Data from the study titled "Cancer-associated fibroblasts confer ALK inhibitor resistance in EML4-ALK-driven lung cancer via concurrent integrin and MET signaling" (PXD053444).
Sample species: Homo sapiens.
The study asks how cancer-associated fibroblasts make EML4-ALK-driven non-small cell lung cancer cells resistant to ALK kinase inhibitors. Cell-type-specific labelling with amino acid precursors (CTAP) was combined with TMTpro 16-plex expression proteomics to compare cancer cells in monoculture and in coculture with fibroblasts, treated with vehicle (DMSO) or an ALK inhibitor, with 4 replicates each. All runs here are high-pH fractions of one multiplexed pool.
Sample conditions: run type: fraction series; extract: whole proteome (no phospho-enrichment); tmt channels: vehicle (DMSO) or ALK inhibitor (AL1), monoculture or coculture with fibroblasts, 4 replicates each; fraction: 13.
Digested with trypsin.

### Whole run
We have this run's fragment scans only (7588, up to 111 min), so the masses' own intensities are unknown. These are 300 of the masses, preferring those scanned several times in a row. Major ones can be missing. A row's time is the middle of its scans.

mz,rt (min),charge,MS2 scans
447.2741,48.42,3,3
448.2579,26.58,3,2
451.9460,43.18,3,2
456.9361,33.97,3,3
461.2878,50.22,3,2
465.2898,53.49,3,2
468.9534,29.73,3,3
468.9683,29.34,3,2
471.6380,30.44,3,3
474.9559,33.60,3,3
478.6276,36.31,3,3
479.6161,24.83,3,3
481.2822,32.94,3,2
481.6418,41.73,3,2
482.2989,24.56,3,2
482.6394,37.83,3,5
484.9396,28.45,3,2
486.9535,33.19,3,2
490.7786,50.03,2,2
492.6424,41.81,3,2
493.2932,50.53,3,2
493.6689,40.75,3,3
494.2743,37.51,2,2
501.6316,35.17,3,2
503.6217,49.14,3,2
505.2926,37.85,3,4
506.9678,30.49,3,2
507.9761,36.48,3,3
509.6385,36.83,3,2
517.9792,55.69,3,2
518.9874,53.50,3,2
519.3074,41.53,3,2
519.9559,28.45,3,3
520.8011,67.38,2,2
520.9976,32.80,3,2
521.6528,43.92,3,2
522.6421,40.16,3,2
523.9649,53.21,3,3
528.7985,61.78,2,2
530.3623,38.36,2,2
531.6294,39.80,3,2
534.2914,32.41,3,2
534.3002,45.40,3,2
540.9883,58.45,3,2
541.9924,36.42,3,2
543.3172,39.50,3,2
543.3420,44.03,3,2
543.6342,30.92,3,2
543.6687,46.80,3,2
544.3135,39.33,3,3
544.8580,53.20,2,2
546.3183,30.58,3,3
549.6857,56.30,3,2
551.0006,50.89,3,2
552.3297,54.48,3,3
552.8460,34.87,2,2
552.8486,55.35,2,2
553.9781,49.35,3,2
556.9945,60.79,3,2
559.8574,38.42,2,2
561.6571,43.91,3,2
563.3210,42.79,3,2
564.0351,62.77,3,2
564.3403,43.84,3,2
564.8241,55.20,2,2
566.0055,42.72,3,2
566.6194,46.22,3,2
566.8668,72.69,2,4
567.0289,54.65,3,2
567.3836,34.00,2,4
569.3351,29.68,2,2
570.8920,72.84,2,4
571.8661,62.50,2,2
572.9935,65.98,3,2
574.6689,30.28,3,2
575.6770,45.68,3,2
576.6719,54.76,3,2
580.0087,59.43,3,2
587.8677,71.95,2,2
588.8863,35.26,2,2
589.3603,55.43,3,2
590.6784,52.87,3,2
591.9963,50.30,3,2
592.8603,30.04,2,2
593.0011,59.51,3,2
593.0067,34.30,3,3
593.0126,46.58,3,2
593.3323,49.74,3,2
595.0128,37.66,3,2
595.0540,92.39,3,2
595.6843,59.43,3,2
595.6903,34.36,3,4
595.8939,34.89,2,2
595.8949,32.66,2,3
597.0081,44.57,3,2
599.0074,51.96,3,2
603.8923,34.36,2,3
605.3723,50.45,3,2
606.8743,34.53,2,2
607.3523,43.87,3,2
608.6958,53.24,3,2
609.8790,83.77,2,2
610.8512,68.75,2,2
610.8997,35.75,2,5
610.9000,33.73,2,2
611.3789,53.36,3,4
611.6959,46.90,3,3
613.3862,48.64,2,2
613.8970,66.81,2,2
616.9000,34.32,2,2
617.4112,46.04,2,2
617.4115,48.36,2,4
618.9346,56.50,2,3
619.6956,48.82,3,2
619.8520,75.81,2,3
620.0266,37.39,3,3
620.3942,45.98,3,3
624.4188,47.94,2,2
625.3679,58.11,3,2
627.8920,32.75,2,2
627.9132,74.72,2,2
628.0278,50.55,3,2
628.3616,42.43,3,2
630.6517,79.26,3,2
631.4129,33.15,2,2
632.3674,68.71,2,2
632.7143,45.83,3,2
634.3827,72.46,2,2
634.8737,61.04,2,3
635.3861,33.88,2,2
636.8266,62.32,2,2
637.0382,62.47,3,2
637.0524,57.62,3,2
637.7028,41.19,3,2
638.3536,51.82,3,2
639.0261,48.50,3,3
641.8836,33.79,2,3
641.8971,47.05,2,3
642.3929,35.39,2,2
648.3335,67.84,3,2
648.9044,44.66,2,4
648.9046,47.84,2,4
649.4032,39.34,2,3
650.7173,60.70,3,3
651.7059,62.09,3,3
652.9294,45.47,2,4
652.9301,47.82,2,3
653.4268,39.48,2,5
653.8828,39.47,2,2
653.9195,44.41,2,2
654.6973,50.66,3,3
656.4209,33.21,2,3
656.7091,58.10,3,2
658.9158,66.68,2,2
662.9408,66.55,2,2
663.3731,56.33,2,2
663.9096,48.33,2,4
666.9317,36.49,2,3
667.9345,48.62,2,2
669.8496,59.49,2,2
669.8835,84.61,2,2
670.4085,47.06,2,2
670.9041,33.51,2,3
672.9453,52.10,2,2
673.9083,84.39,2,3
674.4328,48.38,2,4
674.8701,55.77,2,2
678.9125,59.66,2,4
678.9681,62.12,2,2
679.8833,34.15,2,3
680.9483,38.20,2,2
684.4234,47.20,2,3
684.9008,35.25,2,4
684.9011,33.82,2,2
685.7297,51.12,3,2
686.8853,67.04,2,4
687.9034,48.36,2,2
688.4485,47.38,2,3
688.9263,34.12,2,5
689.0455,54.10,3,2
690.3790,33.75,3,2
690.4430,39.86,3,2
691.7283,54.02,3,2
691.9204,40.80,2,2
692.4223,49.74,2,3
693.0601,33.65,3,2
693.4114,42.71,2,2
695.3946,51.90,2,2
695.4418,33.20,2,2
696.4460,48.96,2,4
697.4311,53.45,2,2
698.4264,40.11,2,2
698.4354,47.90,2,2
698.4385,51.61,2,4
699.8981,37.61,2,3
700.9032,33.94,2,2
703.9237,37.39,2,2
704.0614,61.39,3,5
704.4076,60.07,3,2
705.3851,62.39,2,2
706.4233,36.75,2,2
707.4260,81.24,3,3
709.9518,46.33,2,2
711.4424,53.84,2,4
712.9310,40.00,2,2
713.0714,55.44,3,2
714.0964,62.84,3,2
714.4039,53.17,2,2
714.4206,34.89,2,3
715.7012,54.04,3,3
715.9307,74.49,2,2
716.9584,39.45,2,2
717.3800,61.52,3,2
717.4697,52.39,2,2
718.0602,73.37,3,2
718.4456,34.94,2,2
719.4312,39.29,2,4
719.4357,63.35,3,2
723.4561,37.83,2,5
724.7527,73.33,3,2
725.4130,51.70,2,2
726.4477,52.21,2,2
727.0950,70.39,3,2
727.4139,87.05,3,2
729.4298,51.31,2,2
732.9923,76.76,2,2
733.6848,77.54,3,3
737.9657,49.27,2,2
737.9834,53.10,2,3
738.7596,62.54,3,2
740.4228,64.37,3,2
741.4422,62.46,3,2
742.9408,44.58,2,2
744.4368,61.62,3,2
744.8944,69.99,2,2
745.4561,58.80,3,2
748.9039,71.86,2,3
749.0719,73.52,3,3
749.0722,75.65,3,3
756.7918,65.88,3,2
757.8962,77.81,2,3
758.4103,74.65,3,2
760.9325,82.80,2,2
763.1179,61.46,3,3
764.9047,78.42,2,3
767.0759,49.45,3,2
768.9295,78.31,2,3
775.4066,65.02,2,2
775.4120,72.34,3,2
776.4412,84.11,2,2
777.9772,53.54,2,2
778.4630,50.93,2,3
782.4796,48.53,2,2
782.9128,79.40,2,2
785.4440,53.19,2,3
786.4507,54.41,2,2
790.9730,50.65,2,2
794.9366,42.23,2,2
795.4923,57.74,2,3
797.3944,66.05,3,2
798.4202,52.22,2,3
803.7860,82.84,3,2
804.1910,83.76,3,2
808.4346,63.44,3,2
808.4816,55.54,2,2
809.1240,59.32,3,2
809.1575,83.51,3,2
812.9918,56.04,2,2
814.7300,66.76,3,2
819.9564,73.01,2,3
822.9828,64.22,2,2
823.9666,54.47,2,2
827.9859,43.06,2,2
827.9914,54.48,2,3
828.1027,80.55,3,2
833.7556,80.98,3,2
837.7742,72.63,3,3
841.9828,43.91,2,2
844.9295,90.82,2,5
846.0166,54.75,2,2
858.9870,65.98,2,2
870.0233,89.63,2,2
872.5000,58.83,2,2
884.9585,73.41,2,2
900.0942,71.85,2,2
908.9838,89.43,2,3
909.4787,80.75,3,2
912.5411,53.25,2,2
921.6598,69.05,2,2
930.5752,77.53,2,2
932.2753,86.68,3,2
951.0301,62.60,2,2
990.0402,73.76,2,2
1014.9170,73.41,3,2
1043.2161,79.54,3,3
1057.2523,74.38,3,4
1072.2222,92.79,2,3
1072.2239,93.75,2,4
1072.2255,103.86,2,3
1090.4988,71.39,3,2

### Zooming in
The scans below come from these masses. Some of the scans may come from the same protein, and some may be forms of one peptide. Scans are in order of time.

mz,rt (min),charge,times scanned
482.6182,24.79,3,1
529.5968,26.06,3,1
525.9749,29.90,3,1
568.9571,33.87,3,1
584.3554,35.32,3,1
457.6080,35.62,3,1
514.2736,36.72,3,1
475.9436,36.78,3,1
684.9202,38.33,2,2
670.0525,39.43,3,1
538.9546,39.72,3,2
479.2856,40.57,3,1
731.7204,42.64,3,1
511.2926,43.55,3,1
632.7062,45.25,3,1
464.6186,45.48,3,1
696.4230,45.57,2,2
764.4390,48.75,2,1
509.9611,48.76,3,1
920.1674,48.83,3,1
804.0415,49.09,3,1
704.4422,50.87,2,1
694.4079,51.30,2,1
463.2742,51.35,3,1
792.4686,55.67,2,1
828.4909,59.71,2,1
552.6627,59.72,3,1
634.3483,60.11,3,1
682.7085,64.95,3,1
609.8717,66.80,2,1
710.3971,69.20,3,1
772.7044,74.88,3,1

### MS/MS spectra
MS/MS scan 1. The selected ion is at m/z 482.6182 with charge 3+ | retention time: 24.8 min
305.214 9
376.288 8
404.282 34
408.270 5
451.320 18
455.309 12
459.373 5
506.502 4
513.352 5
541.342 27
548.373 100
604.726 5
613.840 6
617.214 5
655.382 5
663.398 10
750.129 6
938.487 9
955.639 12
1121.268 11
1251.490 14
Ions assigned: 451.320: y1+ +K[+304.2071] | 548.373: y2+ +P | 663.398: y3+ +D | 404.282: b1+ +[+304.2071]-V | 541.342: b2+ +H | 655.382: b3+ +N | 376.288: a1+ | 513.352: a2+ | 305.214: whole tag
Plausible peptides:
* [+304.2071]-VHNQDPK[+304.2071] - 0.99
Source protein: Non-structural maintenance of chromosomes element 3 homolog (NSMCE3, Q96MG7)

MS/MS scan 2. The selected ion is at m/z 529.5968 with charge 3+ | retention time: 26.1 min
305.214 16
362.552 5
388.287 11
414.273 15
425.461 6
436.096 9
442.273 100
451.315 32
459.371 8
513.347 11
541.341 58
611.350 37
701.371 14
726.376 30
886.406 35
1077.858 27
Ions assigned: 451.315: y1+ +K[+304.2071] | 611.350: y2+ +C[+57.0215] | 726.376: y3+ +D | 886.406: y4+ +C[+57.0215] | 442.273: b1+ +[+304.2071]-H | 541.341: b2+ +V | 701.371: b3+ +C[+57.0215] | 414.273: a1+ | 513.347: a2+ | 436.096: internal-C[+57.0215]C[+57.0215]D | 305.214: whole tag
Plausible peptides:
* [+304.2071]-HVC[+57.0215]C[+57.0215]DC[+57.0215]K[+304.2071] - 0.99
Source protein: E3 ubiquitin-protein ligase RNF34 (RNF34, Q969K3)

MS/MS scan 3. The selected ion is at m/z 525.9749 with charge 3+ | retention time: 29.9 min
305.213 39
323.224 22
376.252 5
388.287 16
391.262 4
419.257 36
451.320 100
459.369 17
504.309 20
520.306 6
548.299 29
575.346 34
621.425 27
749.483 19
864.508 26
Ions assigned: 451.320: y1+ +K[+304.2071] | 621.425: y3+ +GL | 749.483: y5+ +GA | 864.508: y6+ +D | 376.252: b1+ +[+304.2071]-A | 504.309: b2+ +Q | 575.346: b3+ +A | 305.213: whole tag
Plausible peptides:
* [+304.2071]-AQAHDGAGLK[+304.2071] - 0.99
Source protein: Pleckstrin homology domain-containing family M member 1 (PLEKHM1, Q9Y4G2)

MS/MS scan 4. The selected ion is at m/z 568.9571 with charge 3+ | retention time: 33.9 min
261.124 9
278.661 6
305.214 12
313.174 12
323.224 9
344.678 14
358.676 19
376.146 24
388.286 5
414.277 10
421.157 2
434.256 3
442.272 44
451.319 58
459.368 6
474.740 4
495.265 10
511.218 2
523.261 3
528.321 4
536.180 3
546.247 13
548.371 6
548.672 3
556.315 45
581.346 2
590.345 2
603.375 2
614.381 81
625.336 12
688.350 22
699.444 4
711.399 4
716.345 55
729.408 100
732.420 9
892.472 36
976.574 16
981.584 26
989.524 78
Ions assigned: 451.319: y1+ +K[+304.2071] | 614.381: y2+ +Y | 729.408: y3+ +D | 892.472: y4+ +Y | 989.524: y5+ +P | 495.265: y5++ | 442.272: b1+ +[+304.2071]-H | 556.315: b2+ +N | 278.661: b2++ | 716.345: b3+ +C[+57.0215] | 358.676: b3++ | 546.247: b6++ +PYD | 711.399: y3-H2O+ | 414.277: a1+ | 528.321: a2+ | 688.350: a3+ | 261.124: internal-PY | 376.146: internal-PYD | 536.180: internal-C[+57.0215]PYD | 305.214: whole tag
Plausible peptides:
* [+304.2071]-HNC[+57.0215]PYDYK[+304.2071] - 0.90
Source protein: AN1-type zinc finger protein 5 (ZFAND5, O76080)

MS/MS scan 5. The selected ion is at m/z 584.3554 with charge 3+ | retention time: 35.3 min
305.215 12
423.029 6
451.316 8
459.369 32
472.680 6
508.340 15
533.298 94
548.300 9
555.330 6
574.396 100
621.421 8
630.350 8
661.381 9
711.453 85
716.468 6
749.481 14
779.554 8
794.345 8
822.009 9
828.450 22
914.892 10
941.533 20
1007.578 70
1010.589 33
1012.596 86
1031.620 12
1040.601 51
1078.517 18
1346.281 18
Ions assigned: no assignments
Plausible peptides: no peptide assigned

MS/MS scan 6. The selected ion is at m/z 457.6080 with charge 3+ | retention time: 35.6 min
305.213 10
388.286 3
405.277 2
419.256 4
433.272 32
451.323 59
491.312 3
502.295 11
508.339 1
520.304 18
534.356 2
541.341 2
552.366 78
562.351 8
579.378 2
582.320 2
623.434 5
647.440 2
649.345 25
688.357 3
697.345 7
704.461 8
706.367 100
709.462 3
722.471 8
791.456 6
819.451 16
Ions assigned: 451.323: y1+ +K[+304.2071] | 552.366: y2+ +T | 722.471: y4+ +GL | 433.272: b1+ +[+304.2071]-Q | 520.304: b2+ +S | 649.345: b3+ +E | 706.367: b4+ +G | 819.451: b5+ +L | 534.356: y2-H2O+ | 647.440: y3-H2O+ | 704.461: y4-H2O+ | 502.295: b2-H2O+ | 688.357: b4-H2O+ | 405.277: a1+ | 791.456: a5+ | 305.213: whole tag
Plausible peptides:
* [+304.2071]-QSEGLTK[+304.2071] - 0.99
Source protein: B-cell receptor-associated protein 31 (BCAP31, P51572)

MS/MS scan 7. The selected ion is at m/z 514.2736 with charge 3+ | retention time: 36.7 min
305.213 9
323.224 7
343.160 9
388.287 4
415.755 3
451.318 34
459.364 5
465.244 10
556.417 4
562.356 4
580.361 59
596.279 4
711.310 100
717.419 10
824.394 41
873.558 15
Ions assigned: 451.318: y1+ +K[+304.2071] | 580.361: y2+ +E | 717.419: y3+ +H | 415.755: y4++ +L | 465.244: b1+ +[+304.2071]-C[+57.0215] | 596.279: b2+ +M | 711.310: b3+ +D | 824.394: b4+ +L | 562.356: y2-H2O+ | 305.213: whole tag
Plausible peptides:
* [+304.2071]-C[+57.0215]MDLHEK[+304.2071] - 0.99
Source protein: Protein mono-ADP-ribosyltransferase PARP4 (PARP4, Q9UKK3)

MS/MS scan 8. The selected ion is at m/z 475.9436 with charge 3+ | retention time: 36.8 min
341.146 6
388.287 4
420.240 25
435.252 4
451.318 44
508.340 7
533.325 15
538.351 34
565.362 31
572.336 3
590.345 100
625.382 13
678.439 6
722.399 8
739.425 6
Ions assigned: 451.318: y1+ +K[+304.2071] | 538.351: y2+ +S | 625.382: y3+ +S | 739.425: y4+ +N | 420.240: b1+ +[+304.2071]-D | 533.325: b2+ +L | 590.345: b3+ +G | 722.399: y4-NH3+ | 572.336: b3-H2O+
Plausible peptides:
* [+304.2071]-DLGPNSSK[+304.2071] - 0.99
Source protein: Calpain-1 catalytic subunit (CAPN1, P07384)

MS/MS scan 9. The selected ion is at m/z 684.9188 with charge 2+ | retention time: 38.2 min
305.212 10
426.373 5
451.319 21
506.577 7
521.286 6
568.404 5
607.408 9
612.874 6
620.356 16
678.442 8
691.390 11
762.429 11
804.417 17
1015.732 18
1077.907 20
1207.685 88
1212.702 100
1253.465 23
Ions assigned: 451.319: y1+ +K[+304.2071] | 607.408: y3+ +GV | 678.442: y4+ +A | 521.286: b2+ +[+304.2071]-SE | 620.356: b3+ +V | 691.390: b4+ +A | 762.429: b5+ +A | 305.212: whole tag
Plausible peptides:
* [+304.2071]-SEVAAGVK[+304.2071] - 0.99
Source protein: Exosome complex component 10 (EXOSC10, Q01780)

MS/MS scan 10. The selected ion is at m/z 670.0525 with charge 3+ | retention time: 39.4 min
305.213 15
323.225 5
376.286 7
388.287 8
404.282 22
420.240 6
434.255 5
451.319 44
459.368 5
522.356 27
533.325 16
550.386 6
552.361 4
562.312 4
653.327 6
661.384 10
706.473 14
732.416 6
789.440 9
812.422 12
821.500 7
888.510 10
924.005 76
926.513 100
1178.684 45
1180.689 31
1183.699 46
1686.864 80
Ions assigned: 451.319: y1+ +K[+304.2071] | 522.356: y2+ +A | 706.473: y4+ +AL | 821.500: y5+ +D | 404.282: b1+ +[+304.2071]-V | 533.325: b2+ +E | 661.384: b3+ +Q | 732.416: b4+ +A | 376.286: a1+ | 305.213: whole tag
Plausible peptides:
* [+304.2071]-VEQANNARDALAK[+304.2071] - 0.99
Source protein: Unconventional myosin-VI (MYO6, Q9UM54)

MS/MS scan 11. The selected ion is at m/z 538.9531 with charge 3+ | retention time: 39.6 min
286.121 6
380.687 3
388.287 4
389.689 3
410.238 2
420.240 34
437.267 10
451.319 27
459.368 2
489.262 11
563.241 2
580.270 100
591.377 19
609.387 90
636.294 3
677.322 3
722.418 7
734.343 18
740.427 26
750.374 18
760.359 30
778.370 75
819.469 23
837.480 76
Ions assigned: 451.319: y1+ +K[+304.2071] | 609.387: y3+ +GT | 740.427: y4+ +M | 837.480: y5+ +P | 420.240: b1+ +[+304.2071]-D | 580.270: b2+ +C[+57.0215] | 677.322: b3+ +P | 778.370: b4+ +T | 591.377: y3-H2O+ | 722.418: y4-H2O+ | 819.469: y5-H2O+ | 410.238: y5-H2O++ | 760.359: b4-H2O+ | 750.374: a4+ | 286.121: internal-PMG
Plausible peptides:
* [+304.2071]-DC[+57.0215]PTPMGTK[+304.2071] - 0.99
Source protein: Prostaglandin G/H synthase 1 (PTGS1, P23219)

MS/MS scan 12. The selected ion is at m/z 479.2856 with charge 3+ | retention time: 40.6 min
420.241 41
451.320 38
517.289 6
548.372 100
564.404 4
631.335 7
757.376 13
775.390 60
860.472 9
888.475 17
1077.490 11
Ions assigned: 451.320: y1+ +K[+304.2071] | 548.372: y2+ +P | 420.241: b1+ +[+304.2071]-D | 517.289: b2+ +P | 631.335: b3+ +N | 775.390: b5+ +SG | 888.475: b6+ +L | 757.376: b5-H2O+
Plausible peptides:
* [+304.2071]-DPNSGLPK[+304.2071] - 0.99
Source protein: Drebrin-like protein (DBNL, Q9UJU6)

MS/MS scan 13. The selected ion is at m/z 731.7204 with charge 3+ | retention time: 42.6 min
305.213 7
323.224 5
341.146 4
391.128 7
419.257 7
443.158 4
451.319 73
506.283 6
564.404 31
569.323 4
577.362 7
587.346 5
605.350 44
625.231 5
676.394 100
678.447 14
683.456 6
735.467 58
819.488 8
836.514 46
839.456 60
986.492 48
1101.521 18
Ions assigned: 451.319: y1+ +K[+304.2071] | 564.404: y2+ +L | 678.447: y3+ +N | 735.467: y4+ +G | 836.514: y5+ +T | 419.257: b1+ +[+304.2071]-N | 506.283: b2+ +S | 676.394: b4+ +VA | 839.456: b5+ +Y | 986.492: b6+ +M[+15.9949] | 1101.521: b7+ +D | 819.488: y5-NH3+ | 587.346: b3-H2O+ | 577.362: a3+ | 391.128: internal-M[+15.9949]DQ | 305.213: whole tag
Plausible peptides:
* [+304.2071]-NSVAYM[+15.9949]DQQTGNLK[+304.2071] - 0.99
Source protein: Collagen alpha-1(I) chain (COL1A1, P02452)

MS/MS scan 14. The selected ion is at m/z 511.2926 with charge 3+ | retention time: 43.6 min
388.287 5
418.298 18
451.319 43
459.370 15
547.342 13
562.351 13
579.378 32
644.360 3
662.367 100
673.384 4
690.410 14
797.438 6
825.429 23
Ions assigned: 451.319: y1+ +K[+304.2071] | 579.378: y2+ +Q | 418.298: b1+ +[+304.2071]-L | 547.342: b2+ +E | 662.367: b3+ +D | 825.429: b4+ +Y | 562.351: y2-NH3+ | 690.410: y3-NH3+ | 644.360: b3-H2O+ | 797.438: a4+
Plausible peptides:
* [+304.2071]-LEDYQQK[+304.2071] - 0.99
Source protein: Nuclear pore complex protein Nup160 (NUP160, Q12769)

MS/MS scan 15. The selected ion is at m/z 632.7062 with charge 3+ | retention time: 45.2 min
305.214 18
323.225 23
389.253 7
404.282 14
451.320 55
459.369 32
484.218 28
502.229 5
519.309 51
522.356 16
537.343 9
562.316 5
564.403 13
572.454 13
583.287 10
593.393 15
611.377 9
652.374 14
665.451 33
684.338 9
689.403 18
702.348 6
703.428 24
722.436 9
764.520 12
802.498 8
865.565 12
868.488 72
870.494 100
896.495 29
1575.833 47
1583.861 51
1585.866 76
Ions assigned: 451.320: y1+ +K[+304.2071] | 522.356: y2+ +A | 593.393: y3+ +A | 722.436: y4+ +E | 689.403: y10++ | 404.282: b1+ +[+304.2071]-V | 519.309: b2+ +D | 703.428: b4+ +LA | 802.498: b5+ +V | 502.229: internal-TRDE | 305.214: whole tag
Plausible peptides:
* [+304.2071]-VDLAVTRDEAAK[+304.2071] - 0.99
Source protein: RNA-binding protein 28 (RBM28, Q9NW13)

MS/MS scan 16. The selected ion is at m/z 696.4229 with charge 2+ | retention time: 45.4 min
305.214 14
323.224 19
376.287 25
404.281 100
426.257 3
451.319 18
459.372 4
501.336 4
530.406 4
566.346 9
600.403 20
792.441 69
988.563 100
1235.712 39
Ions assigned: 451.319: y1+ +K[+304.2071] | 566.346: y2+ +D | 792.441: y4+ +PE | 988.563: y6+ +PV | 404.281: b1+ +[+304.2071]-V | 501.336: b2+ +P | 600.403: b3+ +V | 376.287: a1+ | 305.214: whole tag
Plausible peptides:
* [+304.2071]-VPVPEDK[+304.2071] - 0.98
Source protein: ATP synthase peripheral stalk subunit d, mitochondrial (ATP5PD, O75947)

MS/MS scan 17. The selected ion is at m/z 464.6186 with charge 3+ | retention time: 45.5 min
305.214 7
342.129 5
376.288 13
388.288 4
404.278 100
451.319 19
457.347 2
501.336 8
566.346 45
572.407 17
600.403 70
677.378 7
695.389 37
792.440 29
Same neutral mass as scan 16, in a different charge state and at about the same time. The peaks in common include that scan's b1+, b2+, b3+, y1+, y2+ and y4+.
Ions assigned: 451.319: y1+ +K[+304.2071] | 566.346: y2+ +D | 695.389: y3+ +E | 792.440: y4+ +P | 404.278: b1+ +[+304.2071]-V | 501.336: b2+ +P | 600.403: b3+ +V | 677.378: y3-H2O+ | 376.288: a1+ | 572.407: a3+ | 342.129: internal-PED | 305.214: whole tag
Plausible peptides:
* [+304.2071]-VPVPEDK[+304.2071] - 0.99
Source protein: ATP synthase peripheral stalk subunit d, mitochondrial (ATP5PD, O75947)

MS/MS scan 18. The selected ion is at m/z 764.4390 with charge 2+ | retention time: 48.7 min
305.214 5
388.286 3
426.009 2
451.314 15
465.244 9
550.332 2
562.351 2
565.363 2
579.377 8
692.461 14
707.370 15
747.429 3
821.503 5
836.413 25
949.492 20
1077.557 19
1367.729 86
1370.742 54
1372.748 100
Ions assigned: 451.314: y1+ +K[+304.2071] | 579.377: y2+ +Q | 692.461: y3+ +L | 821.503: y4+ +E | 465.244: b1+ +[+304.2071]-C[+57.0215] | 707.370: b3+ +LE | 836.413: b4+ +E | 949.492: b5+ +L | 1077.557: b6+ +Q | 562.351: y2-NH3+ | 550.332: a2+ | 305.214: whole tag
Plausible peptides:
* [+304.2071]-C[+57.0215]LEELQK[+304.2071] - 0.99
Source protein: Proteasome subunit beta type-2 (PSMB2, P49721)

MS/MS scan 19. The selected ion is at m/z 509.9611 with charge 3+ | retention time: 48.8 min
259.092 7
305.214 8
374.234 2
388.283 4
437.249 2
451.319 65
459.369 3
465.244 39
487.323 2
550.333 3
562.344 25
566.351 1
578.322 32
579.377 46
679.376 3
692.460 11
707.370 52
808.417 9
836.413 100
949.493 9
The same neutral mass as scan 18, at another charge and at about the same time. The peaks in common include that scan's b1+, b3+, b4+, b5+, y1+, y2+ and y3+.
Ions assigned: 451.319: y1+ +K[+304.2071] | 579.377: y2+ +Q | 692.460: y3+ +L | 465.244: b1+ +[+304.2071]-C[+57.0215] | 578.322: b2+ +L | 707.370: b3+ +E | 836.413: b4+ +E | 949.493: b5+ +L | 437.249: a1+ | 550.333: a2+ | 679.376: a3+ | 808.417: a4+ | 259.092: internal-EE | 305.214: whole tag
Plausible peptides:
* [+304.2071]-C[+57.0215]LEELQK[+304.2071] - 0.99
Source protein: Proteasome subunit beta type-2 (PSMB2, P49721)

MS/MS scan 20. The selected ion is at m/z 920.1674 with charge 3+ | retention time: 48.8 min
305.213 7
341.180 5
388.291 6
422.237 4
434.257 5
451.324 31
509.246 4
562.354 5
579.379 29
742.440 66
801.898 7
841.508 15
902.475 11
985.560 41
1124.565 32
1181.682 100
Ions assigned: 451.324: y1+ +K[+304.2071] | 579.379: y2+ +Q | 742.440: y3+ +Y | 841.508: y4+ +V | 985.560: y6+ +GS | 1181.682: y8+ +PV | 434.257: b1+ +[+304.2071]-E | 1124.565: b7+ | 562.354: y2-NH3+ | 341.180: internal-PVGS | 305.213: whole tag
Plausible peptides:
* [+304.2071]-ESGRFQDVGPQAPVGSVYQK[+304.2071] with an M+1 precursor - 0.90
Source protein: Drebrin-like protein (DBNL, Q9UJU6)

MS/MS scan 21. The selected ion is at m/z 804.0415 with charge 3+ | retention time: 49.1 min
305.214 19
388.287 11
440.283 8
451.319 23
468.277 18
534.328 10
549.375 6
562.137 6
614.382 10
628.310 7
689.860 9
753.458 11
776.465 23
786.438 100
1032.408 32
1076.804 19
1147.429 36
Ions assigned: 451.319: y1+ +K[+304.2071] | 614.382: y2+ +Y | 689.860: y8++ | 468.277: b1+ +[+304.2071]-Y | 628.310: b2+ +C[+57.0215] | 1032.408: b5+ +EC[+57.0215]D | 1147.429: b6+ +D | 753.458: y3-NH3+ | 440.283: a1+ | 305.214: whole tag
Plausible peptides:
* [+304.2071]-YC[+57.0215]EC[+57.0215]DDFSC[+57.0215]VRYK[+304.2071] - 0.95
Source protein: Integrin beta-3 (ITGB3, P05106)

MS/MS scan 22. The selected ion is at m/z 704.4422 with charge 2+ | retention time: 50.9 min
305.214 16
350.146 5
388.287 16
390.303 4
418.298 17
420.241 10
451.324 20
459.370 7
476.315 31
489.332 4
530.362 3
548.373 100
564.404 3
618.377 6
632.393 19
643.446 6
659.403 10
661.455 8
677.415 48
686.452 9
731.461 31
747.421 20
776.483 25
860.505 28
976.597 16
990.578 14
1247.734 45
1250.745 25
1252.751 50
Ions assigned: 548.373: y2+ +PK[+304.2071] | 661.455: y3+ +L | 990.578: y6+ +AEE | 418.298: b1+ +[+304.2071]-I | 489.332: b2+ +A | 618.377: b3+ +E | 747.421: b4+ +E | 860.505: b5+ +L | 530.362: y2-H2O+ | 643.446: y3-H2O+ | 390.303: a1+ | 305.214: whole tag
Plausible peptides:
* [+304.2071]-IAEELPK[+304.2071] - 0.99
Source protein: Exosome complex component 10 (EXOSC10, Q01780)

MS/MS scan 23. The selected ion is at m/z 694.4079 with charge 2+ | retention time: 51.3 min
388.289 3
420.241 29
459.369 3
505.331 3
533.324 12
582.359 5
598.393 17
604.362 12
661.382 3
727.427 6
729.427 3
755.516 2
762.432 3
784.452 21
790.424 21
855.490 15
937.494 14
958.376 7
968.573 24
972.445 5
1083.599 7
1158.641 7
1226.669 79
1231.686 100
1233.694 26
Ions assigned: 598.393: y2+ +FK[+304.2071] | 727.427: y3+ +E | 784.452: y4+ +G | 855.490: y5+ +A | 968.573: y6+ +I | 420.241: b1+ +[+304.2071]-D | 533.324: b2+ +I | 604.362: b3+ +A | 661.382: b4+ +G | 790.424: b5+ +E | 937.494: b6+ +F | 505.331: a2+ | 762.432: a5+
Plausible peptides:
* [+304.2071]-DIAGEFK[+304.2071] - 0.99
Source protein: Atlastin-3 (ATL3, Q6DD88)

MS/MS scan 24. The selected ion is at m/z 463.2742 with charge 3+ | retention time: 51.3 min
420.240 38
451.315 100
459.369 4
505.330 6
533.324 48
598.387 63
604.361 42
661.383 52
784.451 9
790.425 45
Same neutral mass as scan 23, at another charge and at about the same time. Shared peaks include that scan's b1+, b2+, b3+, b4+, b5+, y2+ and y4+.
Ions assigned: 451.315: y1+ +K[+304.2071] | 598.387: y2+ +F | 784.451: y4+ +GE | 420.240: b1+ +[+304.2071]-D | 533.324: b2+ +I | 604.361: b3+ +A | 661.383: b4+ +G | 790.425: b5+ +E | 505.330: a2+
Plausible peptides:
* [+304.2071]-DIAGEFK[+304.2071] - 0.99
Source protein: Atlastin-3 (ATL3, Q6DD88)

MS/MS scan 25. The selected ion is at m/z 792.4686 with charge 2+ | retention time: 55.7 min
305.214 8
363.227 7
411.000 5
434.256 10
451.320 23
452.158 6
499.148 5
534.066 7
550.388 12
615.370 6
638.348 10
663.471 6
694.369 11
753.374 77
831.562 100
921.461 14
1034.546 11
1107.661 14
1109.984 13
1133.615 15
Ions assigned: 451.320: y1+ +K[+304.2071] | 550.388: y2+ +V | 663.471: y3+ +I | 831.562: y5+ +PA | 434.256: b1+ +[+304.2071]-E | 638.348: b3+ +GF | 753.374: b4+ +D | 921.461: b6+ +PA | 1034.546: b7+ +I | 1133.615: b8+ +V | 305.214: whole tag
Plausible peptides:
* [+304.2071]-EGFDPAIVK[+304.2071] - 0.99
Source protein: Long-chain fatty acid transport protein 4 (SLC27A4, Q6P1M0)

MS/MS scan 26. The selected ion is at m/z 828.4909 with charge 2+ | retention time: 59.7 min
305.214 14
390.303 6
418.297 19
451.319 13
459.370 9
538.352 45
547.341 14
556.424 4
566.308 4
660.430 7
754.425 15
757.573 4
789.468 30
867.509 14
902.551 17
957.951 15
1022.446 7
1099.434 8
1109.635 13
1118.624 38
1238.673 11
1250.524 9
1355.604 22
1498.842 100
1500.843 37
Ions assigned: 451.319: y1+ +K[+304.2071] | 538.352: y2+ +S | 754.425: y4+ +TD | 867.509: y5+ +I | 1109.635: y7+ +LE | 1238.673: y8+ +E | 418.297: b1+ +[+304.2071]-L | 547.341: b2+ +E | 660.430: b3+ +L | 789.468: b4+ +E | 902.551: b5+ +I | 1118.624: b7+ +TD | 390.303: a1+ | 305.214: whole tag
Plausible peptides:
* [+304.2071]-LELEITDSK[+304.2071] - 0.99
Source protein: General vesicular transport factor p115 (USO1, O60763)

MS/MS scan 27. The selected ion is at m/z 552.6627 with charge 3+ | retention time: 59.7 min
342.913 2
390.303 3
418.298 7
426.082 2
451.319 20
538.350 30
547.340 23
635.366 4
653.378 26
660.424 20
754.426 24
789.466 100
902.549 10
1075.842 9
Same neutral mass as scan 26, at another charge and at about the same time. Shared peaks include that scan's b1+, b2+, b3+, b4+, b5+, y1+, y2+ and y4+.
Ions assigned: 451.319: y1+ +K[+304.2071] | 538.350: y2+ +S | 653.378: y3+ +D | 754.426: y4+ +T | 418.298: b1+ +[+304.2071]-L | 547.340: b2+ +E | 660.424: b3+ +L | 789.466: b4+ +E | 902.549: b5+ +I | 635.366: y3-H2O+ | 390.303: a1+
Plausible peptides:
* [+304.2071]-LELEITDSK[+304.2071] - 0.99
Source protein: General vesicular transport factor p115 (USO1, O60763)

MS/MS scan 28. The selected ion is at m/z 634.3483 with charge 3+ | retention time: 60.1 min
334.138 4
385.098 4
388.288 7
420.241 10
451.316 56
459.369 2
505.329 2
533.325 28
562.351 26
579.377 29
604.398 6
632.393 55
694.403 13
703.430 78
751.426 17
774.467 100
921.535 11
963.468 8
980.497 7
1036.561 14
Ions assigned: 451.316: y1+ +K[+304.2071] | 579.377: y2+ +Q | 694.403: y3+ +D | 751.426: y4+ +G | 980.497: y6+ +DN | 420.241: b1+ +[+304.2071]-D | 533.325: b2+ +L | 632.393: b3+ +V | 703.430: b4+ +A | 774.467: b5+ +A | 921.535: b6+ +F | 1036.561: b7+ +D | 562.351: y2-NH3+ | 963.468: y6-NH3+ | 505.329: a2+ | 604.398: a3+ | 334.138: internal-AFD
Plausible peptides:
* [+304.2071]-DLVAAFDNGDQK[+304.2071] - 0.99
Source protein: LisH domain-containing protein ARMC9 (ARMC9, Q7Z3E5)

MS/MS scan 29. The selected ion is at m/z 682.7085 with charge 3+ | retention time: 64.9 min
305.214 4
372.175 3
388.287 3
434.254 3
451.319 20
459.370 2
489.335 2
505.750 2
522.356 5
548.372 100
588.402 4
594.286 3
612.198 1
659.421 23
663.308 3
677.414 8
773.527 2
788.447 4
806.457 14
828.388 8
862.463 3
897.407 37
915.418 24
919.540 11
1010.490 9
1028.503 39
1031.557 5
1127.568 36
Ions assigned: 451.319: y1+ +K[+304.2071] | 548.372: y2+ +P | 677.414: y3+ +E | 806.457: y4+ +E | 919.540: y5+ +L | 434.254: b1+ +[+304.2071]-E | 594.286: b2+ +C[+57.0215] | 828.388: b4+ +SF | 915.418: b5+ +S | 1028.503: b6+ +L | 1127.568: b7+ +V | 788.447: y4-H2O+ | 663.308: b3-H2O+ | 897.407: b5-H2O+ | 1010.490: b6-H2O+ | 372.175: internal-LEE | 305.214: whole tag
Plausible peptides:
* [+304.2071]-EC[+57.0215]SFSLVLEEPK[+304.2071] - 0.99
Source protein: Isoform 3 of Sodium/calcium exchanger 1 (SLC8A1, P32418-2) (or a close relative)

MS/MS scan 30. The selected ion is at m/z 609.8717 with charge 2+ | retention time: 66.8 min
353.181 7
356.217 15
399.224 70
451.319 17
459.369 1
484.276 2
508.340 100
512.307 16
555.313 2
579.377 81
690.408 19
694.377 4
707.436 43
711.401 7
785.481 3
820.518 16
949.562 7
Ions assigned: 451.319: y1+ +K[+304.2071] | 508.340: y2+ +G | 579.377: y3+ +A | 707.436: y4+ +Q | 820.518: y5+ +I | 399.224: b4+ | 512.307: b5+ +I | 711.401: b7+ +QA | 690.408: y4-NH3+ | 694.377: b7-NH3+
Plausible peptides:
* ALDVIQAGK[+304.2071] - 0.99
Source protein: DnaJ homolog subfamily C member 8 (DNAJC8, O75937)

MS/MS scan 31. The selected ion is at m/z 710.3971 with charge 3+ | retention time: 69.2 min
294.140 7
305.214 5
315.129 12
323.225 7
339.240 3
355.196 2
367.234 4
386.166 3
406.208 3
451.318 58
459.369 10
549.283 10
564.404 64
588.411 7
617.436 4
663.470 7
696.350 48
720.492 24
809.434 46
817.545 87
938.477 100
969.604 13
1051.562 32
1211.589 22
Ions assigned: 451.318: y1+ +K[+304.2071] | 564.404: y2+ +I | 663.470: y3+ +V | 720.492: y4+ +G | 817.545: y5+ +P | 549.283: b2+ +[+304.2071]-ED | 696.350: b3+ +F | 809.434: b4+ +I | 938.477: b5+ +E | 1051.562: b6+ +L | 1211.589: b7+ +C[+57.0215] | 355.196: internal-TPGV | 367.234: internal-PGVI | 305.214: whole tag
Plausible peptides:
* [+304.2071]-EDFIELC[+57.0215]TPGVIK[+304.2071] - 0.99
Source protein: Glucocorticoid receptor (NR3C1, P04150)

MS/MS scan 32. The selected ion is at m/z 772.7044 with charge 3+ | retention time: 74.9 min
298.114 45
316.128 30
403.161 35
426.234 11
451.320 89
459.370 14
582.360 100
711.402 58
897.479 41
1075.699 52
Ions assigned: 451.320: y1+ +K[+304.2071] | 582.360: y2+ +M | 711.402: y3+ +E | 897.479: y4+ +W | 316.128: b2+ +[+42.0106]-SW | 403.161: b3+ +S
Plausible peptides:
* [+42.0106]-SWSPSLTTQTC[+57.0215]GAWEMK[+304.2071] - 0.90
Source protein: Inhibitor of nuclear factor kappa-B kinase subunit beta (IKBKB, O14920)

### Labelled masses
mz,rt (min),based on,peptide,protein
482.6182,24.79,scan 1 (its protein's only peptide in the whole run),[+304.2071]-VHNQDPK[+304.2071],NSMCE3 (rests on one peptide)
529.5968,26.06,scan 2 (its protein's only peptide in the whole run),[+304.2071]-HVC[+57.0215]C[+57.0215]DC[+57.0215]K[+304.2071],RNF34 (rests on one peptide)
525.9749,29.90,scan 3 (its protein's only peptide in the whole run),[+304.2071]-AQAHDGAGLK[+304.2071],PLEKHM1 (rests on one peptide)
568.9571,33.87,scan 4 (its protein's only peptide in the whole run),[+304.2071]-HNC[+57.0215]PYDYK[+304.2071],ZFAND5 (rests on one peptide)
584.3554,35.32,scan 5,not assigned,-
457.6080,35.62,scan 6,[+304.2071]-QSEGLTK[+304.2071],BCAP31
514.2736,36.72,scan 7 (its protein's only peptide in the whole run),[+304.2071]-C[+57.0215]MDLHEK[+304.2071],PARP4 (rests on one peptide)
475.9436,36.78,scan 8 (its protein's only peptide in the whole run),[+304.2071]-DLGPNSSK[+304.2071],CAPN1 (rests on one peptide)
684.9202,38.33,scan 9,[+304.2071]-SEVAAGVK[+304.2071],EXOSC10
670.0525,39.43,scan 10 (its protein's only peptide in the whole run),[+304.2071]-VEQANNARDALAK[+304.2071],MYO6 (rests on one peptide)
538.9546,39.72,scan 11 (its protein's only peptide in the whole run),[+304.2071]-DC[+57.0215]PTPMGTK[+304.2071],PTGS1 (rests on one peptide)
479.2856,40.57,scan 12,[+304.2071]-DPNSGLPK[+304.2071],DBNL
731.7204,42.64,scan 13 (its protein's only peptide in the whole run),[+304.2071]-NSVAYM[+15.9949]DQQTGNLK[+304.2071],COL1A1 (rests on one peptide)
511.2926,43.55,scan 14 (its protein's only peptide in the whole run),[+304.2071]-LEDYQQK[+304.2071],NUP160 (rests on one peptide)
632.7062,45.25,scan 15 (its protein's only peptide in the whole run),[+304.2071]-VDLAVTRDEAAK[+304.2071],RBM28 (rests on one peptide)
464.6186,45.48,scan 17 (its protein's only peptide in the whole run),[+304.2071]-VPVPEDK[+304.2071],ATP5PD (rests on one peptide)
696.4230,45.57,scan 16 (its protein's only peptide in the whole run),[+304.2071]-VPVPEDK[+304.2071],ATP5PD (rests on one peptide)
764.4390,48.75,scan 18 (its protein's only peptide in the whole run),[+304.2071]-C[+57.0215]LEELQK[+304.2071],PSMB2 (rests on one peptide)
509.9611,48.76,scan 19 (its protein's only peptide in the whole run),[+304.2071]-C[+57.0215]LEELQK[+304.2071],PSMB2 (rests on one peptide)
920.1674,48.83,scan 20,[+304.2071]-ESGRFQDVGPQAPVGSVYQK[+304.2071] with an M+1 precursor,DBNL
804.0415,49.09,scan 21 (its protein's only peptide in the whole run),[+304.2071]-YC[+57.0215]EC[+57.0215]DDFSC[+57.0215]VRYK[+304.2071],ITGB3 (rests on one peptide)
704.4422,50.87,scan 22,[+304.2071]-IAEELPK[+304.2071],EXOSC10
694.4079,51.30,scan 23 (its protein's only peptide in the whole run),[+304.2071]-DIAGEFK[+304.2071],ATL3 (rests on one peptide)
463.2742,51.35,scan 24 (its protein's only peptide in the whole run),[+304.2071]-DIAGEFK[+304.2071],ATL3 (rests on one peptide)
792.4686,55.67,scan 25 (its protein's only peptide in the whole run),[+304.2071]-EGFDPAIVK[+304.2071],SLC27A4 (rests on one peptide)
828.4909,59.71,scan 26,[+304.2071]-LELEITDSK[+304.2071],USO1
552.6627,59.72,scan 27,[+304.2071]-LELEITDSK[+304.2071],USO1
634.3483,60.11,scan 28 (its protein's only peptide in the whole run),[+304.2071]-DLVAAFDNGDQK[+304.2071],ARMC9 (rests on one peptide)
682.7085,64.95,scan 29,[+304.2071]-EC[+57.0215]SFSLVLEEPK[+304.2071],SLC8A1 (or a close relative)
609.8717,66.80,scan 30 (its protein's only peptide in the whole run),ALDVIQAGK[+304.2071],DNAJC8 (rests on one peptide)
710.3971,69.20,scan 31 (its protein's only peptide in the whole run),[+304.2071]-EDFIELC[+57.0215]TPGVIK[+304.2071],NR3C1 (rests on one peptide)
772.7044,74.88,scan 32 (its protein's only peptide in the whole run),[+42.0106]-SWSPSLTTQTC[+57.0215]GAWEMK[+304.2071],IKBKB (rests on one peptide)

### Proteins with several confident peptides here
- Scans 9 and 22: 2 peptides of Exosome complex component 10 (EXOSC10, Q01780). These scans cover residues 540-546 and 584-591 of its 885 residues.
- Scans 12 and 20: 2 peptides of Drebrin-like protein (DBNL, Q9UJU6). These scans cover residues 71-78 and 145-164 of its 430 residues.